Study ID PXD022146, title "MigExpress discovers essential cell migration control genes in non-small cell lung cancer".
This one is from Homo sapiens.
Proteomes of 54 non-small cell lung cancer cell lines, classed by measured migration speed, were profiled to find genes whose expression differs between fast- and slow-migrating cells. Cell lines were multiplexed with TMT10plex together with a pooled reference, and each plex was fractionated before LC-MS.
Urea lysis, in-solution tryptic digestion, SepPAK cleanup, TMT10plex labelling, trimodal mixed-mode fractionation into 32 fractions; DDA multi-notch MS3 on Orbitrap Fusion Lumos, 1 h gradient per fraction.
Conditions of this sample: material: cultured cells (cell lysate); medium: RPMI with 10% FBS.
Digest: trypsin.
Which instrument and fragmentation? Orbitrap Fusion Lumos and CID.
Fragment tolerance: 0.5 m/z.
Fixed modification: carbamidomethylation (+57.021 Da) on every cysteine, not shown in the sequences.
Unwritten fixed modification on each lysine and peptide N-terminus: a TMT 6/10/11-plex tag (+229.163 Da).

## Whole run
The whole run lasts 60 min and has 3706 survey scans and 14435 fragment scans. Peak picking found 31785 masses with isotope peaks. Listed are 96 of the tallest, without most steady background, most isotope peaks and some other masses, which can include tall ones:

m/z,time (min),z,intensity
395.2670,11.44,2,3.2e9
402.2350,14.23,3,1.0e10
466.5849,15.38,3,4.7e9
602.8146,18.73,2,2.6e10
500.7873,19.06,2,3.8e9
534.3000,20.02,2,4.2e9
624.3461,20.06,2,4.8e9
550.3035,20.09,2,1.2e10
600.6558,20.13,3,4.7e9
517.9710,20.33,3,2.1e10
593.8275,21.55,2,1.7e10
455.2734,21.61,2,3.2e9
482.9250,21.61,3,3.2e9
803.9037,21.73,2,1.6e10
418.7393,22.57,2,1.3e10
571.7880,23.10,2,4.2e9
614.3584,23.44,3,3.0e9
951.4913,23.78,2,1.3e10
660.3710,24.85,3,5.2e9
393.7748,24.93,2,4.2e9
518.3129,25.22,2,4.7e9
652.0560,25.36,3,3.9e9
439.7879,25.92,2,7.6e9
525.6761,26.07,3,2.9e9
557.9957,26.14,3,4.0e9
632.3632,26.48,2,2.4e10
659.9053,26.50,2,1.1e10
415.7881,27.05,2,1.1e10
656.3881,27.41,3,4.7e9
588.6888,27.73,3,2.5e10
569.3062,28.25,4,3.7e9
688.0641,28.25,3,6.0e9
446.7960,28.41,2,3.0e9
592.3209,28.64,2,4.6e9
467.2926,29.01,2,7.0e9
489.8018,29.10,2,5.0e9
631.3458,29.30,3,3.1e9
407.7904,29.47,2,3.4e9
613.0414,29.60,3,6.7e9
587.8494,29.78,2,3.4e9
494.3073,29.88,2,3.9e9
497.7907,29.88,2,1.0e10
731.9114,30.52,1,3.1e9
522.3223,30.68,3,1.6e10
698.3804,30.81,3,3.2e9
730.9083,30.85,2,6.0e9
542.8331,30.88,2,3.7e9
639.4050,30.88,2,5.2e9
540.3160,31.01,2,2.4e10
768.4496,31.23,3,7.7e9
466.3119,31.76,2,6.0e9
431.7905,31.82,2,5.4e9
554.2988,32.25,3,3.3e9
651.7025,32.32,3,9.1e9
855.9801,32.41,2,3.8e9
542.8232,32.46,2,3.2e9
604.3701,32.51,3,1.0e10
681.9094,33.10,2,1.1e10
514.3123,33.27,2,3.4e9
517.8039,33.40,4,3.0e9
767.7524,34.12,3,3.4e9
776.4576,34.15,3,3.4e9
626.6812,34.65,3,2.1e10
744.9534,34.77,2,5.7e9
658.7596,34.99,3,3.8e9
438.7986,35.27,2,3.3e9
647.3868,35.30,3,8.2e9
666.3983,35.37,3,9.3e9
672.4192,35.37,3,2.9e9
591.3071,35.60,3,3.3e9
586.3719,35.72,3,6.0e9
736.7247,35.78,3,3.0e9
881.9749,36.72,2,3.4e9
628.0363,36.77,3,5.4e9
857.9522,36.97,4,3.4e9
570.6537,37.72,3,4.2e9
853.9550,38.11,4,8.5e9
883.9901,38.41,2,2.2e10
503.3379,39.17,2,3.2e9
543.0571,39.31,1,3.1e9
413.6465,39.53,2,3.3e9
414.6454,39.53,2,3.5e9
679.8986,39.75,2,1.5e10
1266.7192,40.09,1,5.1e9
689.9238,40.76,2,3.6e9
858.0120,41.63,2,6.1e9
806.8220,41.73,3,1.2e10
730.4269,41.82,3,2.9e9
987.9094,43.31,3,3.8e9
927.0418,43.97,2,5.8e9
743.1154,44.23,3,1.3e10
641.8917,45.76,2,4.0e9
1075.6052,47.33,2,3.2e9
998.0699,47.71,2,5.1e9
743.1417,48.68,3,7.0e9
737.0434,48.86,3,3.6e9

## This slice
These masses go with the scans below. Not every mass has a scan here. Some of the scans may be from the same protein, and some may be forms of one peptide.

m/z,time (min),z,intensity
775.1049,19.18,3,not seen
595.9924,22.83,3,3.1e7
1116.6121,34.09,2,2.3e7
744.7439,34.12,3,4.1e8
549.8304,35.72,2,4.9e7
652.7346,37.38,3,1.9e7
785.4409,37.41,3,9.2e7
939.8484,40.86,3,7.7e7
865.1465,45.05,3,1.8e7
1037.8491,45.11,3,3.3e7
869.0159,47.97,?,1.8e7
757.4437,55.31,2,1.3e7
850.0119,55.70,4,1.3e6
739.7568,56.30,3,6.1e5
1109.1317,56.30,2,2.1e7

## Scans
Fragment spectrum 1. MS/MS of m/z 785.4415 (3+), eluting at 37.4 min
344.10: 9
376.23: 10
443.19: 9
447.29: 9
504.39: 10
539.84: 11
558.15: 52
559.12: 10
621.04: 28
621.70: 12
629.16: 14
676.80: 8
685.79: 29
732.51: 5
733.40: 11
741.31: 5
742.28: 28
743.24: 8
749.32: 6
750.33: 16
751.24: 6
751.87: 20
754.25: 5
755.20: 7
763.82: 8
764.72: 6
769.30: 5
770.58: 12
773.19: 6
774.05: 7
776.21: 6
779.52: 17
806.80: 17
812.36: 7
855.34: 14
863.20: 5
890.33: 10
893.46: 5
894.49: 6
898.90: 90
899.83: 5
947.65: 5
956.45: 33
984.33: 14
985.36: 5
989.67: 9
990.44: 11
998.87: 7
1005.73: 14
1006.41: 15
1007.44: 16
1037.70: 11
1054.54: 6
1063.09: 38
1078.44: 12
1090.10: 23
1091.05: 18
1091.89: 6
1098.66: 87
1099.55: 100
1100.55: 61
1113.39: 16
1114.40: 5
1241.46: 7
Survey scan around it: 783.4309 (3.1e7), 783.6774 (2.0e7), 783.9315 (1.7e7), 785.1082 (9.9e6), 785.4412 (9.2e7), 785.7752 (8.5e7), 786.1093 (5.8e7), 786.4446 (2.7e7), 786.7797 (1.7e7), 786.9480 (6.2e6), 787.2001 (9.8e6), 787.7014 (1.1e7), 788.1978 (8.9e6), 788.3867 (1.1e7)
Potential peptides:
* NVDAILEEYANCKK: 99%
Protein: Mortality factor 4-like protein 2 (MORF4L2, Q15014)
Annotated peaks: b1 at 344.10; y1 at 376.23; b2 at 443.19; y3++ at 447.29; y4++ at 504.39; y5++ at 539.84; b3 at 558.15; b3 iso1 at 559.12; b4 at 629.16; y7-H2O++ at 676.80; y7++ at 685.79; y2 at 733.40; y8-H2O++ at 741.31; b5 at 742.28; b5 iso1 at 743.24; y8++ at 750.33; precursor-H2O+++ at 779.52; y9++ at 806.80; b6 at 855.34; y10++ at 863.20; y3 at 893.46; y11++ at 898.90; y12++ at 956.45; b7 at 984.33; b7 iso1 at 985.36; y4-NH3 or b13++ at 990.44; y13++ at 1006.41; y4 at 1007.44; y5 at 1078.44; b8 at 1113.39; b8 iso1 at 1114.40; y6 at 1241.46

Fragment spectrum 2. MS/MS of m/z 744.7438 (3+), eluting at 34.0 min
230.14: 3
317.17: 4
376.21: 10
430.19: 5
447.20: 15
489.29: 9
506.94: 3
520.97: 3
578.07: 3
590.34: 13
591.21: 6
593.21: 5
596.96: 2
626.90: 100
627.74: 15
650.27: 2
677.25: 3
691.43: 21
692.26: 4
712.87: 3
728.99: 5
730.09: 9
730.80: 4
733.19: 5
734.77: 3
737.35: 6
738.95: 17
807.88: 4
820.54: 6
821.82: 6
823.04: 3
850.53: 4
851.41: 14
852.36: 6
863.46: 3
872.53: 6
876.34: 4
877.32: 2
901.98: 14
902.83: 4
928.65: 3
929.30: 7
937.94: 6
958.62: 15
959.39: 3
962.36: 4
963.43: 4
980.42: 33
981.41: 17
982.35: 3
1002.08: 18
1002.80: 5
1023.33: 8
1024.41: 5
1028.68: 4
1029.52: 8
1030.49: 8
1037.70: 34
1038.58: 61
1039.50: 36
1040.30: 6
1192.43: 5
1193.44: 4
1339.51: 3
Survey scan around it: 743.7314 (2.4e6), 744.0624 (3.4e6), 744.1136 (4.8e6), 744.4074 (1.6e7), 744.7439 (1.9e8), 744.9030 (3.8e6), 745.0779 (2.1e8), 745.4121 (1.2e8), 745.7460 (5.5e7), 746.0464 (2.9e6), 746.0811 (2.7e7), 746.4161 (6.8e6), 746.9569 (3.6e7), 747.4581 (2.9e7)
Potential peptides:
* SIYGSRFPDENFTLK: 99%
Protein: Peptidyl-prolyl cis-trans isomerase F, mitochondrial (PPIF, P30405)
Annotated peaks: b1 at 317.17; y1 at 376.21; b2 at 430.19; b6++ at 447.20; y2 at 489.29; y3 at 590.34; y3 iso1 at 591.21; b3 at 593.21; y8++ at 596.96; b9++ at 626.90; b4 at 650.27; b10++ at 691.43; precursor-H2O+++ at 738.95; y12++ at 820.54; b12++ at 821.82; y5 at 851.41; y5 iso1 at 852.36; b13++ at 872.53; y13++ at 901.98; y14++ at 958.62; y6 at 980.42; y6 iso1 at 981.41

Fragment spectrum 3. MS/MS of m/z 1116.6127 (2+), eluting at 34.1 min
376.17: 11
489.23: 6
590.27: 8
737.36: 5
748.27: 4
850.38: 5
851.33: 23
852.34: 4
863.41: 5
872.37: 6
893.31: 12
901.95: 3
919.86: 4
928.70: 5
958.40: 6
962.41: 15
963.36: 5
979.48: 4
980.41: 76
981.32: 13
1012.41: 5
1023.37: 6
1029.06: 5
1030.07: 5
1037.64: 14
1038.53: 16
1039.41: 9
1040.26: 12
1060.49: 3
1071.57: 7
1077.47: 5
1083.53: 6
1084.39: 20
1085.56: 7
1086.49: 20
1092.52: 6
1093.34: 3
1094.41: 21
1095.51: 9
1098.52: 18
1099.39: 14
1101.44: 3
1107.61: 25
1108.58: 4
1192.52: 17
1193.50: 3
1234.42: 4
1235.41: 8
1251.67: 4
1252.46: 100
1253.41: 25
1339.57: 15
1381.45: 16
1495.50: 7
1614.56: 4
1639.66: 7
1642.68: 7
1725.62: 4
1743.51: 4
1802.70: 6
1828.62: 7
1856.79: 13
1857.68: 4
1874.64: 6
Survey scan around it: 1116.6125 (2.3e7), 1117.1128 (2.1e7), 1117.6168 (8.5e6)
Same neutral mass as scan 2, at another charge and at about the same time. Recurring here: that scan's b13++, y1, y2, y3, y5, y6, y13++ and y14++.
Potential peptides:
* SIYGSRFPDENFTLK: 99%
Protein: Peptidyl-prolyl cis-trans isomerase F, mitochondrial (PPIF, P30405)
Annotated peaks: y1 at 376.17; y2 at 489.23; y3 at 590.27; y5 at 851.33; y5 iso1 at 852.34; b13++ at 872.37; b6 at 893.31; y13++ at 901.95; y14++ at 958.40; y6-H2O at 962.41; y6 at 980.41; y6 iso1 at 981.32; a7 at 1012.41; b7-NH3 at 1023.37; y7-H2O at 1077.47; precursor-H2O++ at 1107.61; y8 at 1192.52; y8 iso1 at 1193.50; b9-H2O at 1234.42; b9-NH3 at 1235.41; b9 at 1252.46; b9 iso1 at 1253.41; y9 at 1339.57; b10 at 1381.45; y12 at 1639.66; b12 at 1642.68; b13-H2O at 1725.62; y13 at 1802.70; b14 at 1856.79; b14 iso1 at 1857.68

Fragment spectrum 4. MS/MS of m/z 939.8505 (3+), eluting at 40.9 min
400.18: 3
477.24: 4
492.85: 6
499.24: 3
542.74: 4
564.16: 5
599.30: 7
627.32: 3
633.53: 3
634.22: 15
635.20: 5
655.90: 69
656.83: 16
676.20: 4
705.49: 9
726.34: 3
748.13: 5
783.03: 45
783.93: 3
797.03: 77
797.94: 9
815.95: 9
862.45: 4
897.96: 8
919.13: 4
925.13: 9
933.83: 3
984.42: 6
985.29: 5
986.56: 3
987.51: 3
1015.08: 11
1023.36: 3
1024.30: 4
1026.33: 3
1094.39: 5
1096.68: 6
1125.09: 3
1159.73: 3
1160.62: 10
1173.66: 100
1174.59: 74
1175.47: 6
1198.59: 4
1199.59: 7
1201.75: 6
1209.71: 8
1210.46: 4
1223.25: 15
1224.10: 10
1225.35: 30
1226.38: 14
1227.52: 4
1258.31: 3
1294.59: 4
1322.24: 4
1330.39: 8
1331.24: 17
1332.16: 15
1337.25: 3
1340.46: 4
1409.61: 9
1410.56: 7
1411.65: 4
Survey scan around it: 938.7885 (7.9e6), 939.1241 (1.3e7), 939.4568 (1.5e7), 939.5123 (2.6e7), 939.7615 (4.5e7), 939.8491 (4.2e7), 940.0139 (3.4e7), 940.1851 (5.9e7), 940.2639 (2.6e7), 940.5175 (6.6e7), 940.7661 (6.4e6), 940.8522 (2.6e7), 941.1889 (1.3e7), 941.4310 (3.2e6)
Potential peptides:
* GLVGAVARPTGGIVDMASSTFQGIQR: 99%
Protein: Intermembrane lipid transfer protein VPS13C (VPS13C, Q709C8)
Annotated peaks: b2 at 400.18; b8++ at 477.24; b3 at 499.24; b5 at 627.32; b6 at 726.34; y6 at 748.13; b15++ at 797.03; b16++ at 862.45; b17++ at 897.96; y9 at 1023.36; y10 at 1094.39; b23++ at 1201.75; y24++ at 1209.71; y11 at 1225.35; y11 iso1 at 1226.38; y12 at 1340.46

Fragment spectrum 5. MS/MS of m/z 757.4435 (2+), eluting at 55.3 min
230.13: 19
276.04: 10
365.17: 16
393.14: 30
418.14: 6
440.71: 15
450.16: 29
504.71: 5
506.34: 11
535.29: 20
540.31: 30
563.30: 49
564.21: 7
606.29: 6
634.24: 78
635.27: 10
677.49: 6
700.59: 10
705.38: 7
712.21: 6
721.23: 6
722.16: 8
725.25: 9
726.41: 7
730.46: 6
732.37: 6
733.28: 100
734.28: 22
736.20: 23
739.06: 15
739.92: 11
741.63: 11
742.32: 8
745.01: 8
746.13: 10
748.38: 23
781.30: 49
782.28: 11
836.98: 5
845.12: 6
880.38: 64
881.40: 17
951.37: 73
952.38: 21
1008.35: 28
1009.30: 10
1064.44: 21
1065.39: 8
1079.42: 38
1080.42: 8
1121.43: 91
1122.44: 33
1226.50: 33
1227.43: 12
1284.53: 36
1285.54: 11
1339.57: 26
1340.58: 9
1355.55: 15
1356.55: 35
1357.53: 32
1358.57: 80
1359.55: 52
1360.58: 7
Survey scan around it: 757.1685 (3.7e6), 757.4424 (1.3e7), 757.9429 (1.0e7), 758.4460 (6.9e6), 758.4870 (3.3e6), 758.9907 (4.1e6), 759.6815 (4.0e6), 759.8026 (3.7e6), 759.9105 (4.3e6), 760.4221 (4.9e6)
Potential peptides:
* YGLAVFQAFLR: 99%
Protein: Regulator of G-protein signaling 3 (RGS3, P49796)
Annotated peaks: a1 at 365.17; b1 at 393.14; y3-NH3 at 418.14; y7++ at 440.71; b2 at 450.16; y4 at 506.34; a3 at 535.29; b3 at 563.30; b3 iso1 at 564.21; a4 at 606.29; y5 or b4 at 634.24; a5 at 705.38; b5 at 733.28; b5 iso1 at 734.28; precursor-H2O++ at 748.38; y6 at 781.30; y6 iso1 at 782.28; y7 at 880.38; y7 iso1 at 881.40; y8 at 951.37; y8 iso1 at 952.38; b7 at 1008.35; b7 iso1 at 1009.30; y9 at 1064.44; y9 iso1 at 1065.39; b8 at 1079.42; b8 iso1 at 1080.42; y10 at 1121.43; y10 iso1 at 1122.44; b9 at 1226.50; b9 iso1 at 1227.43; b10 at 1339.57; b10 iso1 at 1340.58

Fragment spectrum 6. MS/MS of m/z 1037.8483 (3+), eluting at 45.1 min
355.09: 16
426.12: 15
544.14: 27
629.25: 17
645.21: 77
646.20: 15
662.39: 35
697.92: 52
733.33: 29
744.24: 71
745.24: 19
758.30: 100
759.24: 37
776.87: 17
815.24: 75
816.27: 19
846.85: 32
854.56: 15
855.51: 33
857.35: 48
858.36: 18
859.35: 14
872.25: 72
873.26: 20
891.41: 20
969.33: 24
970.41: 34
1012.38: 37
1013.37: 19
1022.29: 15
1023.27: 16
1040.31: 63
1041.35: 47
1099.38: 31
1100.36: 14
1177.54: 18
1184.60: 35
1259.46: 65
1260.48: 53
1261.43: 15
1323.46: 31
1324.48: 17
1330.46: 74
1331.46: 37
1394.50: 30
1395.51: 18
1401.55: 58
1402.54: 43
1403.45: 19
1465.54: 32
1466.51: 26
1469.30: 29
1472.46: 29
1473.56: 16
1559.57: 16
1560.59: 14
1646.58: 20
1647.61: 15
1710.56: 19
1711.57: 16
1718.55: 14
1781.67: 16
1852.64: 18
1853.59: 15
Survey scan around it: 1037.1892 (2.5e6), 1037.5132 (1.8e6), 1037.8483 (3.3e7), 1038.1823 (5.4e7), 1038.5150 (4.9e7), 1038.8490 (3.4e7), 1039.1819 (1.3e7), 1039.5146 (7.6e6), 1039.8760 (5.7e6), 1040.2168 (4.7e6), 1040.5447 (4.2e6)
Potential peptides:
* AQEADAGPAPWAASSAAACELVLTTMHR: 99%
Protein: Rab11 family-interacting protein 5 (RAB11FIP5, Q9BXF6)
Annotated peaks: y3-NH3 at 426.12; y4 at 544.14; b4 at 629.25; y5 at 645.21; y5 iso1 at 646.20; b13++ at 733.33; b5 at 744.24; b5 iso1 at 745.24; y6 at 758.30; y6 iso1 at 759.24; b14++ at 776.87; b6 at 815.24; b6 iso1 at 816.27; b16-H2O++ at 846.85; y7 at 857.35; y7 iso1 at 858.36; b7 at 872.25; b7 iso1 at 873.26; b17++ at 891.41; b8 at 969.33; y8 at 970.41; a9 at 1012.38; b9-H2O at 1022.29; b9-NH3 at 1023.27; b9 at 1040.31; b9 iso1 at 1041.35; y9 at 1099.38; y9 iso1 at 1100.36; b22++ at 1177.54; y23++ at 1184.60; y10 at 1259.46; y10 iso1 at 1260.48; b11 at 1323.46; b11 iso1 at 1324.48; y11 at 1330.46; y11 iso1 at 1331.46; b12 at 1394.50; b12 iso1 at 1395.51; y12 at 1401.55; y12 iso1 at 1402.54; b13 at 1465.54; b13 iso1 at 1466.51; b27++ at 1469.30; y13 at 1472.46; y13 iso1 at 1473.56; y14 at 1559.57; y14 iso1 at 1560.59; y15 at 1646.58; y15 iso1 at 1647.61; b16 at 1710.56; b16 iso1 at 1711.57; b17 at 1781.67; b18 at 1852.64; b18 iso1 at 1853.59

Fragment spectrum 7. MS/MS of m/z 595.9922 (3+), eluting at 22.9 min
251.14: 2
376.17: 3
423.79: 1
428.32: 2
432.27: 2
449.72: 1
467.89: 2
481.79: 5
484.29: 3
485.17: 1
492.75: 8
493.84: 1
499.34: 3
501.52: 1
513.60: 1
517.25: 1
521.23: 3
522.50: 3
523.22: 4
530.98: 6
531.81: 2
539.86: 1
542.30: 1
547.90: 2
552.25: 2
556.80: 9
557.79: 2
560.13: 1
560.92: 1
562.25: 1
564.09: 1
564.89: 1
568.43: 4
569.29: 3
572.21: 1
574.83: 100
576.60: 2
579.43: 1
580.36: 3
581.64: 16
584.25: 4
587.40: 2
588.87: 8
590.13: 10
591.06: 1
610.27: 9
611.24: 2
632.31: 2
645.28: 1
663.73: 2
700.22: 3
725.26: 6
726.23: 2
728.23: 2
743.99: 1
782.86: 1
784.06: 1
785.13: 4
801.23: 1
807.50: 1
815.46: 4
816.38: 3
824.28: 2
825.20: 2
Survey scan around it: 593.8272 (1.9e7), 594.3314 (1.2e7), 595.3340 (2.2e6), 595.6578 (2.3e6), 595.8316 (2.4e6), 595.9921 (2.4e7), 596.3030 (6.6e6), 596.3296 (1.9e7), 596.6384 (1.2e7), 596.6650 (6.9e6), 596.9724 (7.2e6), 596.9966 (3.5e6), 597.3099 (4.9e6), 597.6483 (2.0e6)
Potential peptides:
* RDSQM(ox)VVDSFK: 99%
Protein: Formin-binding protein 1-like (FNBP1L, Q5T0N5)
Annotated peaks: y1 at 376.17; b5++ at 432.27; b6++ at 481.79; y2 at 523.22; b8++ at 588.87; precursor-H2O+++ at 590.13; y3 at 610.27; y3 iso1 at 611.24; b9++ at 632.31; y4 at 725.26; y4 iso1 at 726.23; y5 at 824.28

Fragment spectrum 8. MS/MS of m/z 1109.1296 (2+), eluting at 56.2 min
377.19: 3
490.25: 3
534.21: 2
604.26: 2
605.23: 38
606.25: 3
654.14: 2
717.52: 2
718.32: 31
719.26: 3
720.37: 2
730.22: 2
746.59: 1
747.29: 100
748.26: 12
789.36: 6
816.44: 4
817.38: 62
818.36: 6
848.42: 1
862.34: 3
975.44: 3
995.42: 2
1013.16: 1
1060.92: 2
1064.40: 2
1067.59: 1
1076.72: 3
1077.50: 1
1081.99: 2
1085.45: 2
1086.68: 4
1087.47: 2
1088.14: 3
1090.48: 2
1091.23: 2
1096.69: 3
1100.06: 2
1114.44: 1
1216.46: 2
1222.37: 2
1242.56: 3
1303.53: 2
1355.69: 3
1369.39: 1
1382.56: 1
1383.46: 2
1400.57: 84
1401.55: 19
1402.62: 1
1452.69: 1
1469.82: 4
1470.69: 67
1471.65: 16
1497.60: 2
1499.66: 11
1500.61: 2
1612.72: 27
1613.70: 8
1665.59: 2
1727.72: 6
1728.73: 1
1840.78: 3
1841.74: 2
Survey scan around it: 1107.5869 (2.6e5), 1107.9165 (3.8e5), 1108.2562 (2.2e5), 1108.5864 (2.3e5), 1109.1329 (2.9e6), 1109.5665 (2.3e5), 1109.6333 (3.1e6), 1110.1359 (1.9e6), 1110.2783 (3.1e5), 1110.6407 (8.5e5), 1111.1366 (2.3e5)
Potential peptides:
* FLDLVPSLQLDPAQIYR: 99%
Protein: DNA dC->dU-editing enzyme APOBEC-3A (APOBEC3A, P31941) (or a close relative)
Annotated peaks: b1 at 377.19; b2 at 490.25; b3 at 605.23; b3 iso1 at 606.25; b4 at 718.32; b4 iso1 at 719.26; y6-NH3 at 730.22; y6 at 747.29; y6 iso1 at 748.26; a5 at 789.36; b5 at 817.38; b5 iso1 at 818.36; y7 at 862.34; y8 at 975.44; y9-H2O at 1085.45; precursor-H2O++ at 1100.06; b9 at 1242.56; y11 at 1303.53; b10 at 1355.69; y12 at 1400.57; y12 iso1 at 1401.55; b11-H2O at 1452.69; b11 at 1470.69; b11 iso1 at 1471.65; y13 at 1499.66; y13 iso1 at 1500.61; y14 at 1612.72; y14 iso1 at 1613.70; y15 at 1727.72; y15 iso1 at 1728.73; y16 at 1840.78; y16 iso1 at 1841.74

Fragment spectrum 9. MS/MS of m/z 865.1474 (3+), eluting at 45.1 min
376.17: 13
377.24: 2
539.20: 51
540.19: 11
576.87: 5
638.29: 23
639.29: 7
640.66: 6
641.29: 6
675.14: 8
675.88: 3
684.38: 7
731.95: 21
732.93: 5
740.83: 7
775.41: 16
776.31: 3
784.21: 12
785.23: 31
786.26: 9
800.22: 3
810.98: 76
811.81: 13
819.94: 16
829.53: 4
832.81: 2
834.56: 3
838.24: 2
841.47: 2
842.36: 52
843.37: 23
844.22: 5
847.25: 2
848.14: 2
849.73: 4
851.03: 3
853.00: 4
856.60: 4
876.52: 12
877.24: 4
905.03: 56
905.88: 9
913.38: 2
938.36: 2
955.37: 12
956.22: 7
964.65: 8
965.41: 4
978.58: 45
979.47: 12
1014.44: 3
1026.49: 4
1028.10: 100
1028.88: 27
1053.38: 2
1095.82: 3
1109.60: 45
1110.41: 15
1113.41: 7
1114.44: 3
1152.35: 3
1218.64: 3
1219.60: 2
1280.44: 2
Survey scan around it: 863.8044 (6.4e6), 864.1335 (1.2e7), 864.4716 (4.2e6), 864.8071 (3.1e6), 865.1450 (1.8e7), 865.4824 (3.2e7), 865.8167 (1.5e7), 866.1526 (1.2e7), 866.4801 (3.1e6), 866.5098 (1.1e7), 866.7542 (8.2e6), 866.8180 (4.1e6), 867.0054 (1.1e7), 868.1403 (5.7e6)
Potential peptides:
* LCHNALDVQSLSALGFVYK: 99%
Protein: Interferon-induced protein with tetratricopeptide repeats 5 (IFIT5, Q13325)
Annotated peaks: y1 at 376.17; y1 iso1 at 377.24; y2 at 539.20; y2 iso1 at 540.19; y3 at 638.29; y3 iso1 at 639.29; b9++ at 640.66; b10++ at 684.38; b11-H2O++ at 731.95; b11++ at 740.83; b12-H2O++ at 775.41; b12++ at 784.21; y4 at 785.23; y4 iso1 at 786.26; b13-H2O++ at 810.98; b13++ at 819.94; y5 at 842.36; y5 iso1 at 843.37; b14++ at 876.52; b15++ at 905.03; b6 at 938.36; y6 at 955.37; y6 iso1 at 956.22; b16++ at 978.58; y7 at 1026.49; b17++ at 1028.10; b7 at 1053.38; b18++ at 1109.60

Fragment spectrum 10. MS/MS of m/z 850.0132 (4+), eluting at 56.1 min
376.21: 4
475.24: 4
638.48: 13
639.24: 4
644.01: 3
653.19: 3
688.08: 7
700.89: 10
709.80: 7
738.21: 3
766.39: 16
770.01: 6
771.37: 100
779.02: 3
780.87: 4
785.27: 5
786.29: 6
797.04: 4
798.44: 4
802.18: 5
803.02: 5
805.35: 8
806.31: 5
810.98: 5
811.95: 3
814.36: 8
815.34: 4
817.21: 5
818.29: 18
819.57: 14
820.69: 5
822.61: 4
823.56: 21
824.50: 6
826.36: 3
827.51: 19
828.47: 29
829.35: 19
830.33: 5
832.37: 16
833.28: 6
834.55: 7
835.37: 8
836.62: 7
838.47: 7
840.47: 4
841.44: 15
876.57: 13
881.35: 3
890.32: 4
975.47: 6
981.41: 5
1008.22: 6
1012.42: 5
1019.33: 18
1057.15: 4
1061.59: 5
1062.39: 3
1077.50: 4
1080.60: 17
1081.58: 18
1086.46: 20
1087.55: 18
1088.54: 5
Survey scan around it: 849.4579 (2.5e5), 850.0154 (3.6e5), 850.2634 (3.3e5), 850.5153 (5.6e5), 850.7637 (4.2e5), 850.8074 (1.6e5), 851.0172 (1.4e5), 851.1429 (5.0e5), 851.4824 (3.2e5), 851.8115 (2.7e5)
Potential peptides:
* LLSFLKDVYVDSKDPVSSLQVK: 99%
Protein: NADH dehydrogenase [ubiquinone] 1 alpha subcomplex assembly factor 4 (NDUFAF4, Q9P032)
Annotated peaks: y1 at 376.21; y2 at 475.24; b7++ at 638.48; b14+++ at 771.37; y11++ at 823.56; b11++ at 876.57; y21+++ at 1019.33; y15++ at 1061.59; y8 at 1086.46

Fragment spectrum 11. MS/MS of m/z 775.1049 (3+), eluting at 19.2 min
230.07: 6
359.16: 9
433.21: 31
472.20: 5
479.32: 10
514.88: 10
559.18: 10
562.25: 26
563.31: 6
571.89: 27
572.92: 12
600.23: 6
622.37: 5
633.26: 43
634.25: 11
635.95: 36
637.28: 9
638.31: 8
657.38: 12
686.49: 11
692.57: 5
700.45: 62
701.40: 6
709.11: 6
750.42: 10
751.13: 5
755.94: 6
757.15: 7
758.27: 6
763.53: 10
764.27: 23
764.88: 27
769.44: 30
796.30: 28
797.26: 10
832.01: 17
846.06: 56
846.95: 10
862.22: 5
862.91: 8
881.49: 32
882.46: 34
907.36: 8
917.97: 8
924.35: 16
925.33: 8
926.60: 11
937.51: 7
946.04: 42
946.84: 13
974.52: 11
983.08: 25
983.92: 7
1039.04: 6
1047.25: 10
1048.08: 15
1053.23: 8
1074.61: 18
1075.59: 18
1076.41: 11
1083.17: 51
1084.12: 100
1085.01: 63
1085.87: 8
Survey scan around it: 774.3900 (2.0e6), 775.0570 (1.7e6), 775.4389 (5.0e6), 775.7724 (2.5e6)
Potential peptides:
* ELQKANQEQYAEGK: 99%
Protein: Mortality factor 4-like protein 1 (MORF4L1, Q9UBU8)
Annotated peaks: b1 at 359.16; y2 at 433.21; b2 at 472.20; b4++ at 479.32; b5++ at 514.88; y3 at 562.25; y3 iso1 at 563.31; b6++ at 571.89; b3 at 600.23; y4 at 633.26; y4 iso1 at 634.25; b7++ at 635.95; b8++ at 700.45; b9++ at 764.88; y5 at 796.30; y5 iso1 at 797.26; b10++ at 846.06; y11++ at 862.91; b11++ at 881.49; y6-NH3 at 907.36; y6 at 924.35; y6 iso1 at 925.33; y12++ at 926.60; b12++ at 946.04; b13++ at 974.52; y13++ at 983.08

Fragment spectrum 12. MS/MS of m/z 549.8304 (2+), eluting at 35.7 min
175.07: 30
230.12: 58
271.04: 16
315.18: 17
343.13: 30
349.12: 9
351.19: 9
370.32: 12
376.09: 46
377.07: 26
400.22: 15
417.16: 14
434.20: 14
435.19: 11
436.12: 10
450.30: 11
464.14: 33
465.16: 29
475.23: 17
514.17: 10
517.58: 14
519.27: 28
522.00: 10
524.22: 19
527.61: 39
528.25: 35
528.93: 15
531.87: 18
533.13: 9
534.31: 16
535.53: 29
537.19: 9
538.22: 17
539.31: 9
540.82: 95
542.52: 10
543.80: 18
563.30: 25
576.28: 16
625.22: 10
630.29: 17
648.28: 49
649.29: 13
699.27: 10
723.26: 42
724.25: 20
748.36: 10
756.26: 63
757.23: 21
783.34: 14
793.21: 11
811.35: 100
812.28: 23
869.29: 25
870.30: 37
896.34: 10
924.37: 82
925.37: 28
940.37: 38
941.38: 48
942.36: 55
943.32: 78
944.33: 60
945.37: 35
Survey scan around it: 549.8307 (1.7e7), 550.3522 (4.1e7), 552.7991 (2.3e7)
Potential peptides:
* LGFTYLR: 70%
Protein: Phospholipid-transporting ATPase IH (ATP11A, P98196), if the peptide is right
Annotated peaks: y1 at 175.07; y2-NH3 at 271.04; a1 at 315.18; b1 at 343.13; b2 at 400.22; a3 at 519.27; precursor-H2O++ at 540.82; b4-H2O at 630.29; b4 at 648.28; b4 iso1 at 649.29; y5 at 699.27; y6 at 756.26; y6 iso1 at 757.23; a5 at 783.34; b5 at 811.35; b5 iso1 at 812.28; b6 at 924.37; b6 iso1 at 925.37

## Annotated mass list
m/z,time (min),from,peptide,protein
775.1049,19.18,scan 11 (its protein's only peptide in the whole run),ELQKANQEQYAEGK,MORF4L1 (rests on one peptide)
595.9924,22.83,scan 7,RDSQM(ox)VVDSFK,FNBP1L
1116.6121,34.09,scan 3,SIYGSRFPDENFTLK,PPIF
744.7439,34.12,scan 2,SIYGSRFPDENFTLK,PPIF
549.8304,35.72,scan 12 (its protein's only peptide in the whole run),LGFTYLR (uncertain),"ATP11A, if the peptide is right (rests on one peptide)"
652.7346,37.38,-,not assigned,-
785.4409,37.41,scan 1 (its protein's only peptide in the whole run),NVDAILEEYANCKK,MORF4L2 (rests on one peptide)
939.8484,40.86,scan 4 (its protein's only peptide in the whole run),GLVGAVARPTGGIVDMASSTFQGIQR,VPS13C (rests on one peptide)
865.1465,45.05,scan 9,LCHNALDVQSLSALGFVYK,IFIT5
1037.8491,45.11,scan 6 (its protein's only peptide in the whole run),AQEADAGPAPWAASSAAACELVLTTMHR,RAB11FIP5 (rests on one peptide)
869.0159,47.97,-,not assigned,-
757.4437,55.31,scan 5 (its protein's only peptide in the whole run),YGLAVFQAFLR,RGS3 (rests on one peptide)
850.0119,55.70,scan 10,LLSFLKDVYVDSKDPVSSLQVK,NDUFAF4
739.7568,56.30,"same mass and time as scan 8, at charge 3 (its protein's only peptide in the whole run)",FLDLVPSLQLDPAQIYR,APOBEC3A (or a close relative) (rests on one peptide)
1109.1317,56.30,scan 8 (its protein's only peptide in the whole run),FLDLVPSLQLDPAQIYR,APOBEC3A (or a close relative) (rests on one peptide)